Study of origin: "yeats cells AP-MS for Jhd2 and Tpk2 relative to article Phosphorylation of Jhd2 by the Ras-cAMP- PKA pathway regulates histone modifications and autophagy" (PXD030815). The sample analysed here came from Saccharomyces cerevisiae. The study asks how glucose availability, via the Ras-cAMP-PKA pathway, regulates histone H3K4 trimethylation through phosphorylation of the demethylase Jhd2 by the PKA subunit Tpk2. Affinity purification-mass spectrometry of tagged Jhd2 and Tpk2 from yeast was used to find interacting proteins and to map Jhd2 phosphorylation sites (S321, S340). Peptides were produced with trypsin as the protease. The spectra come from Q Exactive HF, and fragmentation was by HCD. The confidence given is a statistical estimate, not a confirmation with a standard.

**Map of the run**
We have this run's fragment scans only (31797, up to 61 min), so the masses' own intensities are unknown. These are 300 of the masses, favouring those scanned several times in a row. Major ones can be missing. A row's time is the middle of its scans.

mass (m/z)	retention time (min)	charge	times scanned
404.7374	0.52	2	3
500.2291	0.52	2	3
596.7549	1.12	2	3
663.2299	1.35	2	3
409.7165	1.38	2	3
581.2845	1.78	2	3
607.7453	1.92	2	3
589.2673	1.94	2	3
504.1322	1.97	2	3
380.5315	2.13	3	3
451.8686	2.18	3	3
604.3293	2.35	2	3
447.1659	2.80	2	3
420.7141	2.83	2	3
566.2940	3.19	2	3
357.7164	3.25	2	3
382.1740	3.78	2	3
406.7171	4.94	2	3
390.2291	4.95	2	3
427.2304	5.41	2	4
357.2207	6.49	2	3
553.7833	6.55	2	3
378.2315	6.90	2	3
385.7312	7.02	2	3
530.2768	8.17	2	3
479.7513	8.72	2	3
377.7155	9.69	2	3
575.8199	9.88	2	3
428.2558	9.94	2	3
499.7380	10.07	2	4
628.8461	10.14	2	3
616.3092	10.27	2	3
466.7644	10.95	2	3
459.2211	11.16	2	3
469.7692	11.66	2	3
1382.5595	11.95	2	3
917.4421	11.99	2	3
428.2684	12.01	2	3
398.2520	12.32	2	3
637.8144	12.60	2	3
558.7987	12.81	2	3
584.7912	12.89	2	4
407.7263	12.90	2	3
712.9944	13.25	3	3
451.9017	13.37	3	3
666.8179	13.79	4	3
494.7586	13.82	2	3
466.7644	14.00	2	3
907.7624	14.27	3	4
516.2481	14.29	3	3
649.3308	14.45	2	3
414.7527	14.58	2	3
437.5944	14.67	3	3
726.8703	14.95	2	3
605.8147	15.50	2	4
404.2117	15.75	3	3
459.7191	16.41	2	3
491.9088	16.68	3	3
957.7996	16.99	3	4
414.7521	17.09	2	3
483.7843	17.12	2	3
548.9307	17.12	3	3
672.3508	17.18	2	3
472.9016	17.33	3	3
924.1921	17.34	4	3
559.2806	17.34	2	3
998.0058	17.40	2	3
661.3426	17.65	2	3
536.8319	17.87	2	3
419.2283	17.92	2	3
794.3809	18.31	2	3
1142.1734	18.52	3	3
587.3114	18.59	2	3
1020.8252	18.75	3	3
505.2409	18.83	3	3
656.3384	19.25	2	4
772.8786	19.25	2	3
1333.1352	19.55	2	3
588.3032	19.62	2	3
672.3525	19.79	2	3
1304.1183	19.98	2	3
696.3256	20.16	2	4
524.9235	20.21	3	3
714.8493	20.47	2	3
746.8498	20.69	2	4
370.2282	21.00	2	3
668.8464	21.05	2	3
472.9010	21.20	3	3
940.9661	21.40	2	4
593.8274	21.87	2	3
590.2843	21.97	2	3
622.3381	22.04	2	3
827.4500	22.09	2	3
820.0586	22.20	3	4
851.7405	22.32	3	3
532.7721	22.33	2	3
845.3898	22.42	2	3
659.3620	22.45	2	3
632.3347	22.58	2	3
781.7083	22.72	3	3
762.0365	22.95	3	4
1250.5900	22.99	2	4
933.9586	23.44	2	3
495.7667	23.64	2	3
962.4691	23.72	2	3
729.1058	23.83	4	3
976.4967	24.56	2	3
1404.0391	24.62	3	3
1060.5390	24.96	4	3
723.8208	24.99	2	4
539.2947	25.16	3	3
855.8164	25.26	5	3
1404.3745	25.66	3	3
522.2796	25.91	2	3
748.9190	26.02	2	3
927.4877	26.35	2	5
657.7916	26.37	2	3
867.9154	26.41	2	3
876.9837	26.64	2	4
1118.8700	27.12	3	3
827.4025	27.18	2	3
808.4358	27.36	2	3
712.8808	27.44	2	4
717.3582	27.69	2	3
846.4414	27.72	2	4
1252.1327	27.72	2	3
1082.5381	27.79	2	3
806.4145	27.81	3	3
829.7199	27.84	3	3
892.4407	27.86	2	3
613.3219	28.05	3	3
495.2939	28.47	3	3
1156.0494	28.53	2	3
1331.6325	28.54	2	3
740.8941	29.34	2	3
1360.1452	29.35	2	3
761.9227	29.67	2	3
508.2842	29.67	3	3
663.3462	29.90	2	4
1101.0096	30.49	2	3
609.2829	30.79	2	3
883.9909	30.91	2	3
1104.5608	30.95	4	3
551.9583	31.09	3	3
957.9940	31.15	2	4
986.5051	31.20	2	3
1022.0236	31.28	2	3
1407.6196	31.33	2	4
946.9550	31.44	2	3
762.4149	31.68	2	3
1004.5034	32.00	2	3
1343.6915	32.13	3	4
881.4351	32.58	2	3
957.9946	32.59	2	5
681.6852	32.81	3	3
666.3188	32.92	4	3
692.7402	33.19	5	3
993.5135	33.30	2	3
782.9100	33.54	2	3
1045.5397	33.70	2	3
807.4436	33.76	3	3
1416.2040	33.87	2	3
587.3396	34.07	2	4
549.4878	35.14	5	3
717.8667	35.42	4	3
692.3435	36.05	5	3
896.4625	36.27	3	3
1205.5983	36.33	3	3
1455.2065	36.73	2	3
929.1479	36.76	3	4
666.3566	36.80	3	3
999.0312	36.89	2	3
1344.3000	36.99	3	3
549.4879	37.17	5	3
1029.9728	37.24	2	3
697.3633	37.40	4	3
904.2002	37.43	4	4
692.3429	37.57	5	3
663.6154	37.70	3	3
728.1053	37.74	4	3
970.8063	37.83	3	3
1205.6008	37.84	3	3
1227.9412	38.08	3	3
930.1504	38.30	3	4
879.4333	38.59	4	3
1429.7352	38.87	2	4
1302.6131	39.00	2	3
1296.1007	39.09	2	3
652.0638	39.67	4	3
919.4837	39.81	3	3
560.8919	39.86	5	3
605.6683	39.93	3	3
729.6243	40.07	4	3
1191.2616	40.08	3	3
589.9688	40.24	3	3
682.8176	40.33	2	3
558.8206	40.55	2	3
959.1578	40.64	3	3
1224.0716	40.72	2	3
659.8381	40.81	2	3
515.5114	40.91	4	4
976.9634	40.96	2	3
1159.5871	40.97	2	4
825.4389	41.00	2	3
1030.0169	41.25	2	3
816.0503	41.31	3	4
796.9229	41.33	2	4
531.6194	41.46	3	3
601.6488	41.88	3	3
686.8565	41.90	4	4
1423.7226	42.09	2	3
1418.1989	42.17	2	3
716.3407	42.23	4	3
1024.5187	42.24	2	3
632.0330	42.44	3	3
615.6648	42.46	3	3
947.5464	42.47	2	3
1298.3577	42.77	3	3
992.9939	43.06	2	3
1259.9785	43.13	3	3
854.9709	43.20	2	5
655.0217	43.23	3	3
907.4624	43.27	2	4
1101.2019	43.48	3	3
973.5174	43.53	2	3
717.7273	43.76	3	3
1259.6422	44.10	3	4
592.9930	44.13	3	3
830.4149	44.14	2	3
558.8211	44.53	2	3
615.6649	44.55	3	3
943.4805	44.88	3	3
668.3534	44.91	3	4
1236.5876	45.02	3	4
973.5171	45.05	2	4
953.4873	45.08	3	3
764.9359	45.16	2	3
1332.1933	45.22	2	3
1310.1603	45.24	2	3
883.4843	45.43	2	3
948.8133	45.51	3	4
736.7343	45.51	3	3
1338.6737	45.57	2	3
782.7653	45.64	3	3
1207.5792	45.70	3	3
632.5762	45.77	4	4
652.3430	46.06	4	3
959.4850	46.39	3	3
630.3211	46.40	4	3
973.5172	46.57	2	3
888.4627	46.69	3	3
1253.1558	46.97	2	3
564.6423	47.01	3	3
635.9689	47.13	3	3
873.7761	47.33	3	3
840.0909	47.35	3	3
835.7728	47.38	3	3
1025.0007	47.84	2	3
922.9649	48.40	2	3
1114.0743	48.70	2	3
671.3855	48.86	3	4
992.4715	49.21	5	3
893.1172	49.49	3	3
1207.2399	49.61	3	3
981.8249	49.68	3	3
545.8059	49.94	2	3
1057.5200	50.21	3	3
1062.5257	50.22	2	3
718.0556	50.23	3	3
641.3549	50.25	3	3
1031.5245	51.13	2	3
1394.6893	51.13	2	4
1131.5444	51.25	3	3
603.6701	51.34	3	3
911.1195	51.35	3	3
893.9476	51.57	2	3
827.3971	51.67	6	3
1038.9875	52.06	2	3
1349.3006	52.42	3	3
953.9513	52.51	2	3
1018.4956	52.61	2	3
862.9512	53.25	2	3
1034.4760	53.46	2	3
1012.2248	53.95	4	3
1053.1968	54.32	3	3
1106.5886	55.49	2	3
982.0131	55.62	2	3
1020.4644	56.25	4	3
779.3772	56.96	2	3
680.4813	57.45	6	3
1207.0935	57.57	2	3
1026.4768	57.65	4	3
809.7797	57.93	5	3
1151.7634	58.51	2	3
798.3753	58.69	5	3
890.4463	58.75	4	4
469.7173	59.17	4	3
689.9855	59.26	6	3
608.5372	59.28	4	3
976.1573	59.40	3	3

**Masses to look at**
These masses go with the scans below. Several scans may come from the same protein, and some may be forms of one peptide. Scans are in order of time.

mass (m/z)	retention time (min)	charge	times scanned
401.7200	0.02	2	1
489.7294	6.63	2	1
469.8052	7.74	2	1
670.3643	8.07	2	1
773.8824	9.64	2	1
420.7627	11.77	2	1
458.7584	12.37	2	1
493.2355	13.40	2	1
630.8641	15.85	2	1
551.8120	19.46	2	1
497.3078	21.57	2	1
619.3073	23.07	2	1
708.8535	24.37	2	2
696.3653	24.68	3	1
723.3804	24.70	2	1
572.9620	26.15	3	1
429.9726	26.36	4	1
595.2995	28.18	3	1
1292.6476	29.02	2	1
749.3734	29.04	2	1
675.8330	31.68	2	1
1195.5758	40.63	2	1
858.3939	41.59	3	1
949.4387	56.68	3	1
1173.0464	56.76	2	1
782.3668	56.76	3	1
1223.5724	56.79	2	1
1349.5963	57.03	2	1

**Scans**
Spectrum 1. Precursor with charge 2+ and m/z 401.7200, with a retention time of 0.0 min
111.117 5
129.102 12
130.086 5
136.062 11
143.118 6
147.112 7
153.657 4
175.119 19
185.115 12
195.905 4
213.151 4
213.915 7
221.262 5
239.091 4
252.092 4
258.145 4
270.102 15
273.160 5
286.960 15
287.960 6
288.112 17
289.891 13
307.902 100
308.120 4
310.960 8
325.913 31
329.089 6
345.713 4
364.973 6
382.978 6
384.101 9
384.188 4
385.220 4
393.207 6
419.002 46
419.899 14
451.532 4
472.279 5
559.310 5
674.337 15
Peptide: KDSPVEK, 0.90
Protein: Adenosine kinase (ADO1, P47143)
Matched peaks:
129.102 → y1-H2O
130.086 → y1-NH3
147.112 → y1
258.145 → y2-H2O
393.207 → prec-NH3(2+)
472.279 → y4
559.310 → y5
674.337 → y6

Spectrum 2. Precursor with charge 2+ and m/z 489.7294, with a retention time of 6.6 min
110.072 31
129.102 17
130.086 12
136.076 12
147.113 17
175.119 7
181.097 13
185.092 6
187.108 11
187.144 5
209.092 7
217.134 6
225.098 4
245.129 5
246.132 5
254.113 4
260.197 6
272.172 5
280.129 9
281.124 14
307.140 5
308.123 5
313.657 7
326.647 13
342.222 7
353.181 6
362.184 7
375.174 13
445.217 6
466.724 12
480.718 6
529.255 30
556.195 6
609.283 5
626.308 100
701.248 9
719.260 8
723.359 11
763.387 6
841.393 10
Peptide: HSDESYLK, 0.99
Protein: Isoleucine--tRNA ligase, cytoplasmic (ILS1, P09436)
Matched peaks:
110.072 → Imm-H
129.102 → y1-H2O
130.086 → y1-NH3
136.076 → Imm-Y
147.113 → y1
225.098 → b2
260.197 → y2
480.718 → prec-H2O(2+)
556.195 → b5
701.248 → b6-H2O
719.260 → b6
841.393 → y7

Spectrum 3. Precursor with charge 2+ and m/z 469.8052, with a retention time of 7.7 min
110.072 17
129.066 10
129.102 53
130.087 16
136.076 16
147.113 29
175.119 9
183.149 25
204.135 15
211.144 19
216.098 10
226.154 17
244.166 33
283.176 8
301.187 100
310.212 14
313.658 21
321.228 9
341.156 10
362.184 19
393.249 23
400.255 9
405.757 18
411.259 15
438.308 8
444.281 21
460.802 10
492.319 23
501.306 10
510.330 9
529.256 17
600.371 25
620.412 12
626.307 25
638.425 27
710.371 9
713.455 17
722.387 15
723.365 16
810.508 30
Peptide: KPIVTVPGK, 0.99
Protein: Leucine--tRNA ligase, cytoplasmic (CDC60, P26637)
Matched peaks:
129.102 → y1-H2O
130.087 → y1-NH3
147.113 → y1
204.135 → y2
211.144 → b4-NH3(2+)
226.154 → b2
283.176 → y3-H2O
301.187 → y3
310.212 → PIV internal
321.228 → b3-H2O
400.255 → y4
405.757 → y8(2+)
411.259 → PIVT internal
438.308 → b4
460.802 → prec-H2O(2+)
501.306 → y5
510.330 → PIVTV internal
600.371 → y6
620.412 → b6-H2O
638.425 → b6
713.455 → y7
810.508 → y8

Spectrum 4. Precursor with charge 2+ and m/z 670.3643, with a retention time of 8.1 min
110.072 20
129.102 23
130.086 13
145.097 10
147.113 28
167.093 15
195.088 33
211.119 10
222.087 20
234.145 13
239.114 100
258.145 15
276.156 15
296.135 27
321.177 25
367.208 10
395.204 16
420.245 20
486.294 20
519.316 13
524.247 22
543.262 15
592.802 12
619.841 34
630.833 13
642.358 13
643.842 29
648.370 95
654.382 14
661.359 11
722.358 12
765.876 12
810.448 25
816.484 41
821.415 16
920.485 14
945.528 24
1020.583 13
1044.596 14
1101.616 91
Peptide: THGVEPTVVVSSK, 0.99
Protein: Adenosine kinase (ADO1, P47143)
Matched peaks:
110.072 → Imm-H
129.102 → y1-H2O
130.086 → y1-NH3
147.113 → y1
167.093 → HG-CO internal
195.088 → HG internal
211.119 → a2
234.145 → y2
239.114 → b2
296.135 → b3
321.177 → y3
367.208 → a4
395.204 → b4
420.245 → y4
519.316 → y5
524.247 → b5
619.841 → y12(2+)
661.359 → prec-H2O(2+)
816.484 → y8
821.415 → b8
920.485 → b9
945.528 → y9
1044.596 → y10
1101.616 → y11

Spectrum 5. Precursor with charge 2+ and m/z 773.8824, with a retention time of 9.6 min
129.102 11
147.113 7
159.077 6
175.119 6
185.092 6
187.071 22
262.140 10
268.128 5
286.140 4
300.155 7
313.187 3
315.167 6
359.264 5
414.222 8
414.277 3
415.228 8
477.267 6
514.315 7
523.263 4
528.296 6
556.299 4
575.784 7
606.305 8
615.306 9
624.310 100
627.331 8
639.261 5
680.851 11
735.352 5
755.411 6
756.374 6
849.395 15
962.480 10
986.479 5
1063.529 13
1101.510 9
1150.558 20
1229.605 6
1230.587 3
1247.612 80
Peptide: GEIPSTLNEESKDK, 0.99
Protein: Heat shock protein 26 (HSP26, P15992)
Matched peaks:
129.102 → y1-H2O
147.113 → y1
159.077 → a2
185.092 → PS internal
187.071 → b2
262.140 → y2
268.128 → PST-H2O internal
286.140 → PST internal
300.155 → b3
477.267 → y4
523.263 → y9-H2O(2+)
575.784 → y10(2+)
606.305 → y5
615.306 → y11-H2O(2+)
624.310 → y11(2+)
680.851 → y12(2+)
735.352 → y6
849.395 → y7
962.480 → y8
1063.529 → y9
1150.558 → y10
1229.605 → y11-H2O
1230.587 → y11-NH3
1247.612 → y11

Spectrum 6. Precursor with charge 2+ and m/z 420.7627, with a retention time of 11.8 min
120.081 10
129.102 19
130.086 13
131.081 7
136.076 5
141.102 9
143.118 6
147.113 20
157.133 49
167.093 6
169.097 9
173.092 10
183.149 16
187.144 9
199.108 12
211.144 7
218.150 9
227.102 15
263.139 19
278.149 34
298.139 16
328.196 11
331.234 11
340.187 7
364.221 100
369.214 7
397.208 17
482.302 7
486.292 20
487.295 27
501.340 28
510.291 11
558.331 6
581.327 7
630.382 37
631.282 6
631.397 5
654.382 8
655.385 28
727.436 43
Peptide: IPEAVLAK, 0.99
Protein: Isoleucine--tRNA ligase, cytoplasmic (ILS1, P09436)
Matched peaks:
129.102 → y1-H2O
130.086 → y1-NH3
147.113 → y1
183.149 → a2
199.108 → PE-CO internal
211.144 → b2
218.150 → y2
227.102 → PE internal
298.139 → PEA internal
331.234 → y3
340.187 → b3
364.221 → y7(2+)
397.208 → PEAV internal
501.340 → y5
510.291 → b5
581.327 → PEAVLA internal
630.382 → y6
727.436 → y7

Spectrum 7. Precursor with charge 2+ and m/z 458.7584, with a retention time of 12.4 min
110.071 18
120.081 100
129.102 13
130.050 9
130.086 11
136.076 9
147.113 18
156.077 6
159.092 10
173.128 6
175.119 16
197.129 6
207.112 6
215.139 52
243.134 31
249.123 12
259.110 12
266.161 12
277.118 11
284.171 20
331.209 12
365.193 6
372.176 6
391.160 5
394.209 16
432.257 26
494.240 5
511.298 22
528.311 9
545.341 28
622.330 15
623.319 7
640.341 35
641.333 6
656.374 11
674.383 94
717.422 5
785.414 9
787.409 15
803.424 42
Peptide: LEELTGVR, 0.80; alternatively LEELREK, 0.15
More than one peptide fits the precursor and some of the fragments.
Protein: Isoleucine--tRNA ligase, cytoplasmic (ILS1, P09436), if the peptide is right
Matched peaks for the leading candidate:
175.119 → y1
215.139 → a2
243.134 → b2
331.209 → y3
372.176 → b3
432.257 → y4
528.311 → y5-NH3
545.341 → y5
656.374 → y6-H2O
674.383 → y6
785.414 → y7-H2O
803.424 → y7

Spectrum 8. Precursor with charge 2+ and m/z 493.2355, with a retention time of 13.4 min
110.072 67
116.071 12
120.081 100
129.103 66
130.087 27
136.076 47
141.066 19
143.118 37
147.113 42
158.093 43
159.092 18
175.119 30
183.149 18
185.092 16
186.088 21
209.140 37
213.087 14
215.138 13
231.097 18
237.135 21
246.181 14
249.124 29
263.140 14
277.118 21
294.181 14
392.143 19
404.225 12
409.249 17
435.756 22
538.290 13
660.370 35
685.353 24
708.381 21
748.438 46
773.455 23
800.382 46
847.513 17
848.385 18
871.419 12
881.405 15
Peptide: NADFEYVK, 0.99
Protein: Isoleucine--tRNA ligase, cytoplasmic (ILS1, P09436)
Matched peaks:
120.081 → Imm-F
129.103 → y1-H2O
130.087 → y1-NH3
136.076 → Imm-Y
147.113 → y1
158.093 → a2
186.088 → b2
246.181 → y2
392.143 → DFE internal
409.249 → y3
538.290 → y4
685.353 → y5
800.382 → y6
871.419 → y7

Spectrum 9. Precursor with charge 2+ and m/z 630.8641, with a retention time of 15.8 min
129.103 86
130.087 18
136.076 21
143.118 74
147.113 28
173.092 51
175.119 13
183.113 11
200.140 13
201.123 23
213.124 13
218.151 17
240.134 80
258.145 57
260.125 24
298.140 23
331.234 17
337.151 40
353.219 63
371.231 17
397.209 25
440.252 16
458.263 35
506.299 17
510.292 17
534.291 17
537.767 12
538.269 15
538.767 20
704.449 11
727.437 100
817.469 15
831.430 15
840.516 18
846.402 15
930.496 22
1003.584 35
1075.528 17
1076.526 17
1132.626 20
Against scan 6, this peptide measures about 420.20 Da heavier. The peaks in common include that scan's y1, y2, y3 and y7. Moved by the same mass: that scan's b5 to 930.496 (b8 here).
Peptide: KEYIPEAVLAK, 0.99
Protein: Isoleucine--tRNA ligase, cytoplasmic (ILS1, P09436)
Matched peaks:
129.103 → y1-H2O
130.087 → y1-NH3
136.076 → Imm-Y
147.113 → y1
200.140 → y2-H2O
201.123 → y2-NH3
218.151 → y2
240.134 → b2-H2O
258.145 → b2
298.140 → PEA internal
331.234 → y3
397.209 → PEAV internal
506.299 → a4
510.292 → PEAVL internal
534.291 → b4
727.437 → y7
831.430 → b7
840.516 → y8
930.496 → b8
1003.584 → y9
1132.626 → y10

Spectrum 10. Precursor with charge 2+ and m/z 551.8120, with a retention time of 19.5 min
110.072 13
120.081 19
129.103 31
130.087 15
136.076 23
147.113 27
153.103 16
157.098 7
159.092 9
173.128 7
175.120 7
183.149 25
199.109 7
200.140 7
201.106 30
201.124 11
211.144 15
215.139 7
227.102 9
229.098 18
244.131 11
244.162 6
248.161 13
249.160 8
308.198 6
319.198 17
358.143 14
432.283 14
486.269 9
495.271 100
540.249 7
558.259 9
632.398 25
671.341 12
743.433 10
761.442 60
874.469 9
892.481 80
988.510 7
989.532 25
Peptide: LPMETVIATK, 0.99
Protein: Leucine--tRNA ligase, cytoplasmic (CDC60, P26637)
Matched peaks:
129.103 → y1-H2O
130.087 → y1-NH3
147.113 → y1
173.128 → TV-CO internal
183.149 → a2
201.124 → TV internal
211.144 → b2
248.161 → y2
319.198 → y3
358.143 → PME internal
432.283 → y4
486.269 → y9-H2O(2+)
495.271 → y9(2+)
558.259 → PMETV internal
632.398 → y6
671.341 → b6
743.433 → y7-H2O
761.442 → y7
874.469 → y8-H2O
892.481 → y8
989.532 → y9

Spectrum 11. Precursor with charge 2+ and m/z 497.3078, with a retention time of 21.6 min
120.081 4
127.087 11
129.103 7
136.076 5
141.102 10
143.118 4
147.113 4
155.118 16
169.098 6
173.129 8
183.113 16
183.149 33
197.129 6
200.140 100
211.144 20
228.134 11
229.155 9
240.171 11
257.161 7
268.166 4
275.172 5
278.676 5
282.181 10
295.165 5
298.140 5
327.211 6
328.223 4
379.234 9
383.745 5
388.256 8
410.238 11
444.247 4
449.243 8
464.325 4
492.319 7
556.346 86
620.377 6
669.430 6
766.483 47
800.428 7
Peptide: NIPLPALQK, 0.99
Protein: Leucine--tRNA ligase, cytoplasmic (CDC60, P26637)
Matched peaks:
129.103 → y1-H2O
141.102 → PA-CO internal
147.113 → y1
169.098 → PA internal
183.149 → IP-CO internal
200.140 → a2
211.144 → IP internal
228.134 → b2
257.161 → y2-H2O
275.172 → y2
278.676 → y5(2+)
282.181 → LPA internal
379.234 → PLPA internal
383.745 → y7(2+)
388.256 → y3
410.238 → PALQ internal
492.319 → PLPAL internal
556.346 → y5
620.377 → PLPALQ internal
669.430 → y6
766.483 → y7

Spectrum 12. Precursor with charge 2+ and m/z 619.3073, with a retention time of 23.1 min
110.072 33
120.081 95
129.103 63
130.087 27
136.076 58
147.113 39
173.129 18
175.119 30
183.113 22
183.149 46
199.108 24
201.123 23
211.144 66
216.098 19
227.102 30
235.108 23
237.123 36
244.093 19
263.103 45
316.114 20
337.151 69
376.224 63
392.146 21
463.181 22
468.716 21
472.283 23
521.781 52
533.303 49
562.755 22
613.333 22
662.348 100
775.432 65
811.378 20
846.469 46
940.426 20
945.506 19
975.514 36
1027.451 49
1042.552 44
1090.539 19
Peptide: FDEAIETAVSR, 0.99
Protein: Isoleucine--tRNA ligase, cytoplasmic (ILS1, P09436)
Matched peaks:
120.081 → Imm-F
175.119 → y1
235.108 → a2
263.103 → b2
316.114 → DEA internal
392.146 → b3
463.181 → b4
533.303 → y5
662.348 → y6
775.432 → y7
846.469 → y8
975.514 → y9
1090.539 → y10

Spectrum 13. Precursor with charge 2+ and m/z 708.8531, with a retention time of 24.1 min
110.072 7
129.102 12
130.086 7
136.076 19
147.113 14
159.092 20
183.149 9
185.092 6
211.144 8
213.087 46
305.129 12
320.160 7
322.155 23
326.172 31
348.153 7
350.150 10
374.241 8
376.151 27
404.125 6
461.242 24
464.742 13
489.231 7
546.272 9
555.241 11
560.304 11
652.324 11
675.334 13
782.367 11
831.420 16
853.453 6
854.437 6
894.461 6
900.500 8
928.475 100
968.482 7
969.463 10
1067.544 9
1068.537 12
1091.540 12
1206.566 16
Peptide: LPDYPGVDADNIK, 0.99
Protein: Heat shock protein 26 (HSP26, P15992)
Matched peaks:
129.102 → y1-H2O
130.086 → y1-NH3
136.076 → Imm-Y
147.113 → y1
183.149 → a2
185.092 → PD-CO internal
211.144 → b2
213.087 → PD internal
326.172 → b3
374.241 → y3
376.151 → PDY internal
461.242 → a4
464.742 → y9(2+)
489.231 → b4
546.272 → y10(2+)
555.241 → PGVDAD internal
560.304 → y5
675.334 → y6
831.420 → y8
928.475 → y9
1091.540 → y10
1206.566 → y11

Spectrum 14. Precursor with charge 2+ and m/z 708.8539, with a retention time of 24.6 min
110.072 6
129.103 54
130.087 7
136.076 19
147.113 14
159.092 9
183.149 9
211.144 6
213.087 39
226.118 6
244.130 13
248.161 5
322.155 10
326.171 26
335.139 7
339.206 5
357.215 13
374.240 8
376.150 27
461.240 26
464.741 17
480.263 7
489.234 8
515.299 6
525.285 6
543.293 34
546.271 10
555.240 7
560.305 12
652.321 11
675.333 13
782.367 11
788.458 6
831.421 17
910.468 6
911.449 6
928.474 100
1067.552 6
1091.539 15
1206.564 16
The same precursor as scan 13. Recurring here: that scan's y5, y6, y8, y9, y9(2+), y10, y10(2+) and y11.
Peptide: LPDYPGVDADNIK, 0.99
Protein: Heat shock protein 26 (HSP26, P15992)
Matched peaks:
129.103 → y1-H2O
130.087 → y1-NH3
136.076 → Imm-Y
147.113 → y1
183.149 → a2
211.144 → b2
213.087 → PD internal
326.171 → b3
357.215 → y3-NH3
374.240 → y3
376.150 → PDY internal
461.240 → a4
464.741 → y9(2+)
489.234 → b4
546.271 → y10(2+)
555.240 → PGVDAD internal
560.305 → y5
675.333 → y6
831.421 → y8
910.468 → y9-H2O
911.449 → y9-NH3
928.474 → y9
1091.539 → y10
1206.564 → y11

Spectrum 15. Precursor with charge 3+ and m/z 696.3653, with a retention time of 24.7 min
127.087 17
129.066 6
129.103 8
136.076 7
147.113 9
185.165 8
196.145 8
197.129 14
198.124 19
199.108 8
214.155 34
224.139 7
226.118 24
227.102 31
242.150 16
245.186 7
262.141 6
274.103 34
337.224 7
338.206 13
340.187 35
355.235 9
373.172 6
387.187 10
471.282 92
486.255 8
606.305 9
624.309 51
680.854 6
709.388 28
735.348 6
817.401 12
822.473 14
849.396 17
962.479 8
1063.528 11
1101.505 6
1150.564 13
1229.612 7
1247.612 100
Against scan 5, this peptide measures about 540.32 Da heavier. The peaks in common include that scan's y6, y7, y8, y9, y10, y11, y11(2+) and y12(2+).
Peptide: QILVSGEIPSTLNEESKDK, 0.99
Protein: Heat shock protein 26 (HSP26, P15992)
Matched peaks:
129.103 → y1-H2O
147.113 → y1
214.155 → a2
224.139 → b2-H2O
242.150 → b2
262.141 → y2
274.103 → SGE internal
337.224 → b3-H2O
338.206 → b3-NH3
340.187 → EIP internal
355.235 → b3
373.172 → VSGE internal
387.187 → SGEI internal
606.305 → y5
624.309 → y11(2+)
680.854 → y12(2+)
709.388 → b7-H2O
735.348 → y6
817.401 → y15(2+)
822.473 → b8-H2O
849.396 → y7
962.479 → y8
1063.528 → y9
1150.564 → y10
1229.612 → y11-H2O
1247.612 → y11

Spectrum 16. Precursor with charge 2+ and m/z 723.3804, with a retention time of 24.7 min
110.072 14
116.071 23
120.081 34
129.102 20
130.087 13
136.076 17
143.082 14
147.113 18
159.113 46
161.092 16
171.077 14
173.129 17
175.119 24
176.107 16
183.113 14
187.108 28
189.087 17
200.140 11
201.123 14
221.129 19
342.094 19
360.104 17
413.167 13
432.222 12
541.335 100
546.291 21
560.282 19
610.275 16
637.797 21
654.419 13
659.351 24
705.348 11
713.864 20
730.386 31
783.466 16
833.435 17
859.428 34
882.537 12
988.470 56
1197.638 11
Peptide: FTGEEVEIPPVTK, 0.99
Protein: Leucine--tRNA ligase, cytoplasmic (CDC60, P26637)
Matched peaks:
120.081 → Imm-F
129.102 → y1-H2O
130.087 → y1-NH3
147.113 → y1
221.129 → a2
541.335 → y5
654.419 → y6
783.466 → y7
882.537 → y8
1197.638 → y11

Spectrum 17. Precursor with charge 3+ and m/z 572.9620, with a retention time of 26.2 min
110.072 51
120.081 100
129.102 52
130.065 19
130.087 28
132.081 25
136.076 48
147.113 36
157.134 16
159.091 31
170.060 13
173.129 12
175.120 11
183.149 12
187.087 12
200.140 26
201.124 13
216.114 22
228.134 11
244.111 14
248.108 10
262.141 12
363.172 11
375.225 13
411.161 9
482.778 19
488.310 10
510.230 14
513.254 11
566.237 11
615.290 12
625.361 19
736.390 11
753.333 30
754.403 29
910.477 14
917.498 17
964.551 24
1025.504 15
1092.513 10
Peptide: GWDTHGVPIEHIIDK, 0.99
Protein: Isoleucine--tRNA ligase, cytoplasmic (ILS1, P09436)
Matched peaks:
110.072 → Imm-H
129.102 → y1-H2O
130.087 → y1-NH3
147.113 → y1
159.091 → Imm-W
216.114 → a2
244.111 → b2
262.141 → y2
375.225 → y3
411.161 → DTHG internal
482.778 → y8(2+)
488.310 → y4
615.290 → b11(2+)
753.333 → b7
754.403 → y6
964.551 → y8
1092.513 → b10

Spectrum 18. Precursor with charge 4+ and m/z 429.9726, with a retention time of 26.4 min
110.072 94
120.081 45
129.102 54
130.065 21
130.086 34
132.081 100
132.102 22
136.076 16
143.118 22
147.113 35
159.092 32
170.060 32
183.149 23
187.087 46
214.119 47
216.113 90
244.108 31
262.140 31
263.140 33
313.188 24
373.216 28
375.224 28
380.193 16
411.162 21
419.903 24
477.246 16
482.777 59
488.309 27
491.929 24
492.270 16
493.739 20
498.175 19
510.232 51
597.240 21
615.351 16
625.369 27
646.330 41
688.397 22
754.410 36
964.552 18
The same neutral mass as scan 17, at another charge and at about the same time. Recurring here: scan 17's b2, y1, y2, y3, y4, y6, y8 and y8(2+).
Peptide: GWDTHGVPIEHIIDK, 0.99
Protein: Isoleucine--tRNA ligase, cytoplasmic (ILS1, P09436)
Matched peaks:
110.072 → Imm-H
129.102 → y1-H2O
130.086 → y1-NH3
147.113 → y1
159.092 → Imm-W
216.113 → a2
244.108 → b2
262.140 → y2
313.188 → y5(2+)
375.224 → y3
380.193 → IEH internal
411.162 → DTHG internal
419.903 → y11(3+)
477.246 → PIEH internal
482.777 → y8(2+)
488.309 → y4
491.929 → y13(3+)
597.240 → b5
625.369 → y5
754.410 → y6
964.552 → y8

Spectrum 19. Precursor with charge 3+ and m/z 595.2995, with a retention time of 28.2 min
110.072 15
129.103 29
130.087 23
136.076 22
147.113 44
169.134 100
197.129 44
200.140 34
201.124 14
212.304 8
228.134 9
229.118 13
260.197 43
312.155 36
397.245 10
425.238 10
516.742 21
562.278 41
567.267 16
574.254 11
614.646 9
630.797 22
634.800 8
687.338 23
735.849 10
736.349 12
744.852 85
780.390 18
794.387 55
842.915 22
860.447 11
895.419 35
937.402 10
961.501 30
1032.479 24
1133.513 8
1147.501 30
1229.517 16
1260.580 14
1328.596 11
Peptide: VPVDILDHDNNYELK, 0.99
Protein: Heat shock protein 26 (HSP26, P15992)
Matched peaks:
110.072 → Imm-H
129.103 → y1-H2O
130.087 → y1-NH3
136.076 → Imm-Y
147.113 → y1
169.134 → a2
197.129 → b2
201.124 → DI-CO internal
229.118 → DI internal
260.197 → y2
312.155 → PVD internal
425.238 → PVDI internal
516.742 → y8(2+)
562.278 → y14(3+)
574.254 → y9(2+)
630.797 → y10(2+)
687.338 → y11(2+)
735.849 → y12-H2O(2+)
736.349 → y12-H2O(2+) isotope
744.852 → y12(2+)
780.390 → y6
794.387 → y13(2+)
842.915 → y14(2+)
895.419 → y7
1032.479 → y8
1147.501 → y9
1260.580 → y10

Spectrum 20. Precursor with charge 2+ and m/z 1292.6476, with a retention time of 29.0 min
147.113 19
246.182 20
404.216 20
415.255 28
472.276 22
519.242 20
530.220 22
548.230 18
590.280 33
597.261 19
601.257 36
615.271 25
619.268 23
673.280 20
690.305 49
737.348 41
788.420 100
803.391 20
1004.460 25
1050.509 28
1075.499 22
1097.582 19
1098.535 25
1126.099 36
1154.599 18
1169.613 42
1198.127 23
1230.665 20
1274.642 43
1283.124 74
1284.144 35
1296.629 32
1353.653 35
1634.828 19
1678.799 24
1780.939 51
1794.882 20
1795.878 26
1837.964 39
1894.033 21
Peptide: IEALEFADDAAKIIDSSSDLDKSK as its M+3 isotope, 0.40; alternatively another sequence or form, 0.60
Protein: Leucine--tRNA ligase, cytoplasmic (CDC60, P26637), if the peptide is right
Matched peaks:
147.113 → y1
1004.460 → b9
1075.499 → b10
1274.642 → b12

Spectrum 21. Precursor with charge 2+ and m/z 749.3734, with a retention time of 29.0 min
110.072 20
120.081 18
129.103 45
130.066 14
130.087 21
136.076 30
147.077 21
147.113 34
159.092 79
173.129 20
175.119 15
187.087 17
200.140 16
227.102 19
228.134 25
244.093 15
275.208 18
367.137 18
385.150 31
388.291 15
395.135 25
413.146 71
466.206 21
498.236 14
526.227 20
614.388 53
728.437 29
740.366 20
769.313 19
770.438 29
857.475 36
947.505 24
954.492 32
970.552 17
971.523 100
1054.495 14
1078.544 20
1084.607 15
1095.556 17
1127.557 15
Peptide: TGNFMTLEQTVEK, 0.65; alternatively another sequence or form, 0.35
Protein: Leucine--tRNA ligase, cytoplasmic (CDC60, P26637), if the peptide is right
Matched peaks:
120.081 → Imm-F
129.103 → y1-H2O
130.087 → y1-NH3
147.113 → y1
740.366 → prec-H2O(2+)
947.505 → y8
1078.544 → y9

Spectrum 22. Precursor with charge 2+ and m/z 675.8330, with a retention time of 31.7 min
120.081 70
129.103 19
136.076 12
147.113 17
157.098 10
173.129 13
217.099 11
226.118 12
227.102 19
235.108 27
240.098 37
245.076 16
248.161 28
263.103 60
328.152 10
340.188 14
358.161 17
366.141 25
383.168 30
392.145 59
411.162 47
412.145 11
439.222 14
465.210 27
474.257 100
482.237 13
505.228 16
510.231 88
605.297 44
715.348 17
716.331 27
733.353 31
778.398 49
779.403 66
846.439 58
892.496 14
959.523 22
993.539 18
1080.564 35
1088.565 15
Peptide: FDELLQMPETK, 0.99
Protein: Adenosine kinase (ADO1, P47143)
Matched peaks:
120.081 → Imm-F
129.103 → y1-H2O
147.113 → y1
227.102 → PE internal
235.108 → a2
245.076 → DE internal
248.161 → y2
263.103 → b2
328.152 → PET internal
358.161 → DEL internal
392.145 → b3
474.257 → y4
505.228 → b4
605.297 → y5
715.348 → y6-H2O
716.331 → y6-NH3
733.353 → y6
846.439 → y7
959.523 → y8
1088.565 → y9

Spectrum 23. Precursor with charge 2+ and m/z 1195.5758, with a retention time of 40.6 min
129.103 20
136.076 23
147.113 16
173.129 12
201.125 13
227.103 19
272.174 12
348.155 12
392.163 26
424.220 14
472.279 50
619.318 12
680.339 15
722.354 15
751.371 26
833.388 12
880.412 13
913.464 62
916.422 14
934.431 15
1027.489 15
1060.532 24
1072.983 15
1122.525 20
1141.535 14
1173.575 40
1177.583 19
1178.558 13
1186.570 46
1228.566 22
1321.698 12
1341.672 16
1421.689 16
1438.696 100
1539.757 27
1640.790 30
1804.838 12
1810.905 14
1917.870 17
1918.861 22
Peptide: MPYSTGLTTPLSNFEAQQNYK, 0.99
Protein: Isoleucine--tRNA ligase, cytoplasmic (ILS1, P09436)
Matched peaks:
129.103 → y1-H2O
136.076 → Imm-Y
147.113 → y1
173.129 → LS-CO internal
201.125 → LS internal
348.155 → PYS internal
392.163 → b3
424.220 → y3
680.339 → y5
751.371 → y6
833.388 → b8-H2O
880.412 → y7
934.431 → b9-H2O
1027.489 → y8
1141.535 → y9
1186.570 → prec-H2O(2+)
1228.566 → y10
1421.689 → y12-NH3
1438.696 → y12
1539.757 → y13
1640.790 → y14
1810.905 → y16

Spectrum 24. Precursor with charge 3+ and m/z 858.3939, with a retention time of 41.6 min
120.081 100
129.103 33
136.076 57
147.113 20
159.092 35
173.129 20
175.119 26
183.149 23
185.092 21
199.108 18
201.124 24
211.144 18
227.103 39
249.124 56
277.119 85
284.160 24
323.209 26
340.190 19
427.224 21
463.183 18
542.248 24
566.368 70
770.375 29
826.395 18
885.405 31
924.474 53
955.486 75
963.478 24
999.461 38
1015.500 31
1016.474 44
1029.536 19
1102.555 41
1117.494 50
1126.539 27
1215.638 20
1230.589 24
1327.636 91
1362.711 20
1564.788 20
Peptide: FEIDAPSIEDEPITMDSEELHR, 0.90
Protein: Leucine--tRNA ligase, cytoplasmic (CDC60, P26637)
Matched peaks:
120.081 → Imm-F
175.119 → y1
249.124 → a2
277.119 → b2
542.248 → PSIED internal
770.375 → y6
885.405 → y7
999.461 → y17(2+)
1117.494 → b10
1230.589 → y10
1327.636 → y11

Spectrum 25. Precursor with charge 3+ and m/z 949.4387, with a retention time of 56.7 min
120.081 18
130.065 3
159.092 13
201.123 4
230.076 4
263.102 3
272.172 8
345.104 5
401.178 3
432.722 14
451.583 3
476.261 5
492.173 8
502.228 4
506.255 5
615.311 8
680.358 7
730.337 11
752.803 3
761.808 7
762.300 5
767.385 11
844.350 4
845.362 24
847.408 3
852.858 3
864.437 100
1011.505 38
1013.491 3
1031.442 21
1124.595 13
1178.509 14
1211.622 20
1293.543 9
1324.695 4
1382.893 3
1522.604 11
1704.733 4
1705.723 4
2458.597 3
Peptide: RDETLDDWFDNDLSLFPSGFGFPR, 0.99
Protein: Heat shock protein 26 (HSP26, P15992)
Matched peaks:
120.081 → Imm-F
159.092 → Imm-W
201.123 → LS internal
230.076 → DN internal
263.102 → FD internal
272.172 → y2
345.104 → DND internal
401.178 → b3
432.722 → y8(2+)
476.261 → y4
492.173 → FDND internal
502.228 → b4
506.255 → y9(2+)
615.311 → b5
680.358 → y6
730.337 → b6
752.803 → b12-H2O(2+)
761.808 → b12(2+)
767.385 → y7
845.362 → b7
847.408 → y8-NH3
852.858 → b14-H2O(2+)
864.437 → y8
1011.505 → y9
1031.442 → b8
1124.595 → y10
1178.509 → b9
1211.622 → y11
1293.543 → b10
1324.695 → y12
1522.604 → b12

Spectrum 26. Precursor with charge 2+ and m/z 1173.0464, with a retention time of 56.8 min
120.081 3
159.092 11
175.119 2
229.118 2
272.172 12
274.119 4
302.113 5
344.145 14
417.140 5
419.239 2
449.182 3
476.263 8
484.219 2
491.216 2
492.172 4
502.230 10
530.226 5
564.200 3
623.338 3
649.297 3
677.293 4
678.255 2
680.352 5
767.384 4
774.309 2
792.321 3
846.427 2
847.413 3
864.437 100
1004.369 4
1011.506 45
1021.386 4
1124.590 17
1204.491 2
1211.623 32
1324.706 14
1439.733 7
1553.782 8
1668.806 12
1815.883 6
Compared with scan 25, this peptide measures about 501.22 Da lighter. Shared peaks include that scan's y4, y6, y7, y8, y9, y10, y11 and y12. Moved by the same mass: scan 25's b6 to 229.118 (b2 here), b7 to 344.145 (b3 here), b8 to 530.226 (b4 here), b9 to 677.293 (b5 here), b10 to 792.321 (b6 here).
Peptide: LDDWFDNDLSLFPSGFGFPR, 0.99
Protein: Heat shock protein 26 (HSP26, P15992)
Matched peaks:
120.081 → Imm-F
159.092 → Imm-W
175.119 → y1
229.118 → b2
272.172 → y2
274.119 → DW-CO internal
302.113 → DW internal
344.145 → b3
417.140 → DDW internal
419.239 → y3
449.182 → DWF internal
476.263 → y4
492.172 → FDND internal
502.230 → a4
530.226 → b4
649.297 → a5
677.293 → b5
680.352 → y6
767.384 → y7
774.309 → b6-H2O
792.321 → b6
846.427 → y8-H2O
847.413 → y8-NH3
864.437 → y8
1004.369 → b8-NH3
1011.506 → y9
1021.386 → b8
1124.590 → y10
1204.491 → b10-NH3
1211.623 → y11
1324.706 → y12
1439.733 → y13
1553.782 → y14
1668.806 → y15
1815.883 → y16

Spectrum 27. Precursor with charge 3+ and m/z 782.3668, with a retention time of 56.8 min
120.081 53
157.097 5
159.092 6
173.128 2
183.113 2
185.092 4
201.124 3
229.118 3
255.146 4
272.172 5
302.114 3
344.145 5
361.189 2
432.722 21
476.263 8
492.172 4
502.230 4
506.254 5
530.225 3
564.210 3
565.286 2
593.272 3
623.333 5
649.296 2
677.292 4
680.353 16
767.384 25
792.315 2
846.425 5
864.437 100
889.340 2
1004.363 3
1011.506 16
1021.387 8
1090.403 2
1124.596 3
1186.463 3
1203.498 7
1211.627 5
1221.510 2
The same neutral mass as scan 26, in a different charge state and at about the same time. Recurring here: that scan's y2, y4, y6, y7, y8, y9, y10 and y11.
Peptide: LDDWFDNDLSLFPSGFGFPR, 0.99
Protein: Heat shock protein 26 (HSP26, P15992)
Matched peaks:
120.081 → Imm-F
157.097 → PS-CO internal
159.092 → Imm-W
185.092 → PS internal
201.124 → a2
229.118 → b2
255.146 → y2-NH3
272.172 → y2
302.114 → DW internal
344.145 → b3
432.722 → y8(2+)
476.263 → y4
492.172 → FDND internal
502.230 → a4
506.254 → y9(2+)
530.225 → b4
564.210 → DDWF internal
593.272 → PSGFGF internal
623.333 → y5
649.296 → a5
677.292 → b5
680.353 → y6
767.384 → y7
792.315 → b6
846.425 → y8-H2O
864.437 → y8
889.340 → b7-NH3
1004.363 → b8-NH3
1011.506 → y9
1021.387 → b8
1124.596 → y10
1203.498 → b10-H2O
1211.627 → y11
1221.510 → b10

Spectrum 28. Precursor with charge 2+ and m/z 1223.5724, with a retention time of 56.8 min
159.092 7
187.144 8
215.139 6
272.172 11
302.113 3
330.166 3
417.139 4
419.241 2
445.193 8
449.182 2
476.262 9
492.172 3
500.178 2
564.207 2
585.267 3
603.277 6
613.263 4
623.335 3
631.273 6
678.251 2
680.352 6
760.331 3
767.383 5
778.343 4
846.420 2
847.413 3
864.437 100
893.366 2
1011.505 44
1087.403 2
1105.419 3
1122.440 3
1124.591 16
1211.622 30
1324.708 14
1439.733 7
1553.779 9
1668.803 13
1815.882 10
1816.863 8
Relative to scan 27, the neutral mass is about 101.05 Da heavier. Shared peaks include that scan's y4, y5, y6, y7, y8, y9, y10 and y11. Shifted by that mass: scan 27's b2 to 330.166 (b3 here), b3 to 445.193 (b4 here), b4 to 631.273 (b5 here), b5 to 778.343 (b6 here), b6 to 893.366 (b7 here).
Peptide: TLDDWFDNDLSLFPSGFGFPR, 0.99
Protein: Heat shock protein 26 (HSP26, P15992)
Matched peaks:
159.092 → Imm-W
187.144 → a2
215.139 → b2
272.172 → y2
302.113 → DW internal
330.166 → b3
417.139 → DDW internal
419.241 → y3
445.193 → b4
449.182 → DWF internal
476.262 → y4
492.172 → FDND internal
564.207 → DDWF internal
603.277 → a5
613.263 → b5-H2O
623.335 → y5
631.273 → b5
680.352 → y6
760.331 → b6-H2O
767.383 → y7
778.343 → b6
846.420 → y8-H2O
847.413 → y8-NH3
864.437 → y8
893.366 → b7
1011.505 → y9
1105.419 → b9-NH3
1122.440 → b9
1124.591 → y10
1211.622 → y11
1324.708 → y12
1439.733 → y13
1553.779 → y14
1668.803 → y15
1815.882 → y16

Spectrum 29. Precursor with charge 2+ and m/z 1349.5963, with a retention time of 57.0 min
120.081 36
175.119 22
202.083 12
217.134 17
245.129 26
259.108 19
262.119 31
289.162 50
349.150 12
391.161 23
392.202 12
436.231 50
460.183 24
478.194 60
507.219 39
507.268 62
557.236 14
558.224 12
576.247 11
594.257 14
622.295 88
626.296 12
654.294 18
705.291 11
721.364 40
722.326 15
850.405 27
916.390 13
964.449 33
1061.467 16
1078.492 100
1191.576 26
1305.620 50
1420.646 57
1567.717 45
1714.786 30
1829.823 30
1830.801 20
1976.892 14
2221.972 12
Peptide: [+42.0106]-SFNSPFFDFFDNINNEVDAFNR, 0.99
Protein: Heat shock protein 26 (HSP26, P15992)
Matched peaks:
120.081 → Imm-F
175.119 → y1
202.083 → NS internal
217.134 → PF-CO internal
245.129 → PF internal
259.108 → b2-H2O
262.119 → FN internal
289.162 → y2
349.150 → FNS internal
391.161 → b3
436.231 → y3
460.183 → b4-H2O
478.194 → b4
507.268 → y4
557.236 → b5-H2O
558.224 → b5-NH3
622.295 → y5
654.294 → PFFDF internal
705.291 → b6-NH3
721.364 → y6
850.405 → y7
964.449 → y8
1061.467 → y9-NH3
1078.492 → y9
1191.576 → y10
1305.620 → y11
1420.646 → y12
1567.717 → y13
1714.786 → y14
1829.823 → y15
1976.892 → y16

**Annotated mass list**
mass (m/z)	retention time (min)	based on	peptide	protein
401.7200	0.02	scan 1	KDSPVEK	ADO1
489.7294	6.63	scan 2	HSDESYLK	ILS1
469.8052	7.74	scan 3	KPIVTVPGK	CDC60
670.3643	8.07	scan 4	THGVEPTVVVSSK	ADO1
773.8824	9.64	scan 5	GEIPSTLNEESKDK	HSP26
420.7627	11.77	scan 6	IPEAVLAK	ILS1
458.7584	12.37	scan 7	LEELTGVR (uncertain)	ILS1, if the peptide is right
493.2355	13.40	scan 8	NADFEYVK	ILS1
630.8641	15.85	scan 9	KEYIPEAVLAK	ILS1
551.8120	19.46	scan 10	LPMETVIATK	CDC60
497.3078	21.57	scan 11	NIPLPALQK	CDC60
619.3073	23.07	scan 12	FDEAIETAVSR	ILS1
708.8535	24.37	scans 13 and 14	LPDYPGVDADNIK	HSP26
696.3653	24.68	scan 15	QILVSGEIPSTLNEESKDK	HSP26
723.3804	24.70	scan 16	FTGEEVEIPPVTK	CDC60
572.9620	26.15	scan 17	GWDTHGVPIEHIIDK	ILS1
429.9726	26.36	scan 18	GWDTHGVPIEHIIDK	ILS1
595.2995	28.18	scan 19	VPVDILDHDNNYELK	HSP26
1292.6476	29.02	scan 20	IEALEFADDAAKIIDSSSDLDKSK as its M+3 isotope (only a guess)	CDC60, if the peptide is right
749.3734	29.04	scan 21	TGNFMTLEQTVEK (uncertain)	CDC60, if the peptide is right
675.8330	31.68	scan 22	FDELLQMPETK	ADO1
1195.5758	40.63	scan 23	MPYSTGLTTPLSNFEAQQNYK	ILS1
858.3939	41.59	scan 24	FEIDAPSIEDEPITMDSEELHR	CDC60
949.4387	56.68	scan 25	RDETLDDWFDNDLSLFPSGFGFPR	HSP26
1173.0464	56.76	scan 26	LDDWFDNDLSLFPSGFGFPR	HSP26
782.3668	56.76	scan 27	LDDWFDNDLSLFPSGFGFPR	HSP26
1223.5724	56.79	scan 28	TLDDWFDNDLSLFPSGFGFPR	HSP26
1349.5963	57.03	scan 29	[+42.0106]-SFNSPFFDFFDNINNEVDAFNR	HSP26

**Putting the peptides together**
- Scans 1, 4 and 22: 3 peptides of Adenosine kinase (ADO1, P47143). These scans cover residues 49-59, 247-253 and 258-270 of its 340 residues.
- Scans 2, 6, 8, 9, 12, 17, 18 and 23: 7 peptides of Isoleucine--tRNA ligase, cytoplasmic (ILS1, P09436). These scans cover residues 83-97, 178-198, 238-245, 785-795, 816-826 and 856-863 of its 1072 residues. Scan 7 may belong here too.
- Scans 3, 10, 11, 16 and 24: 5 peptides of Leucine--tRNA ligase, cytoplasmic (CDC60, P26637). These scans cover residues 33-54, 367-375, 395-404, 664-672 and 1061-1073 of its 1090 residues. Scans 20 and 21 may belong here too.
- Scans 5, 13, 14, 15, 19, 25, 26, 27, 28 and 29: 8 peptides of Heat shock protein 26 (HSP26, P15992). These scans cover residues 2-23, 66-89, 93-107, 129-147 and 164-176 of its 214 residues.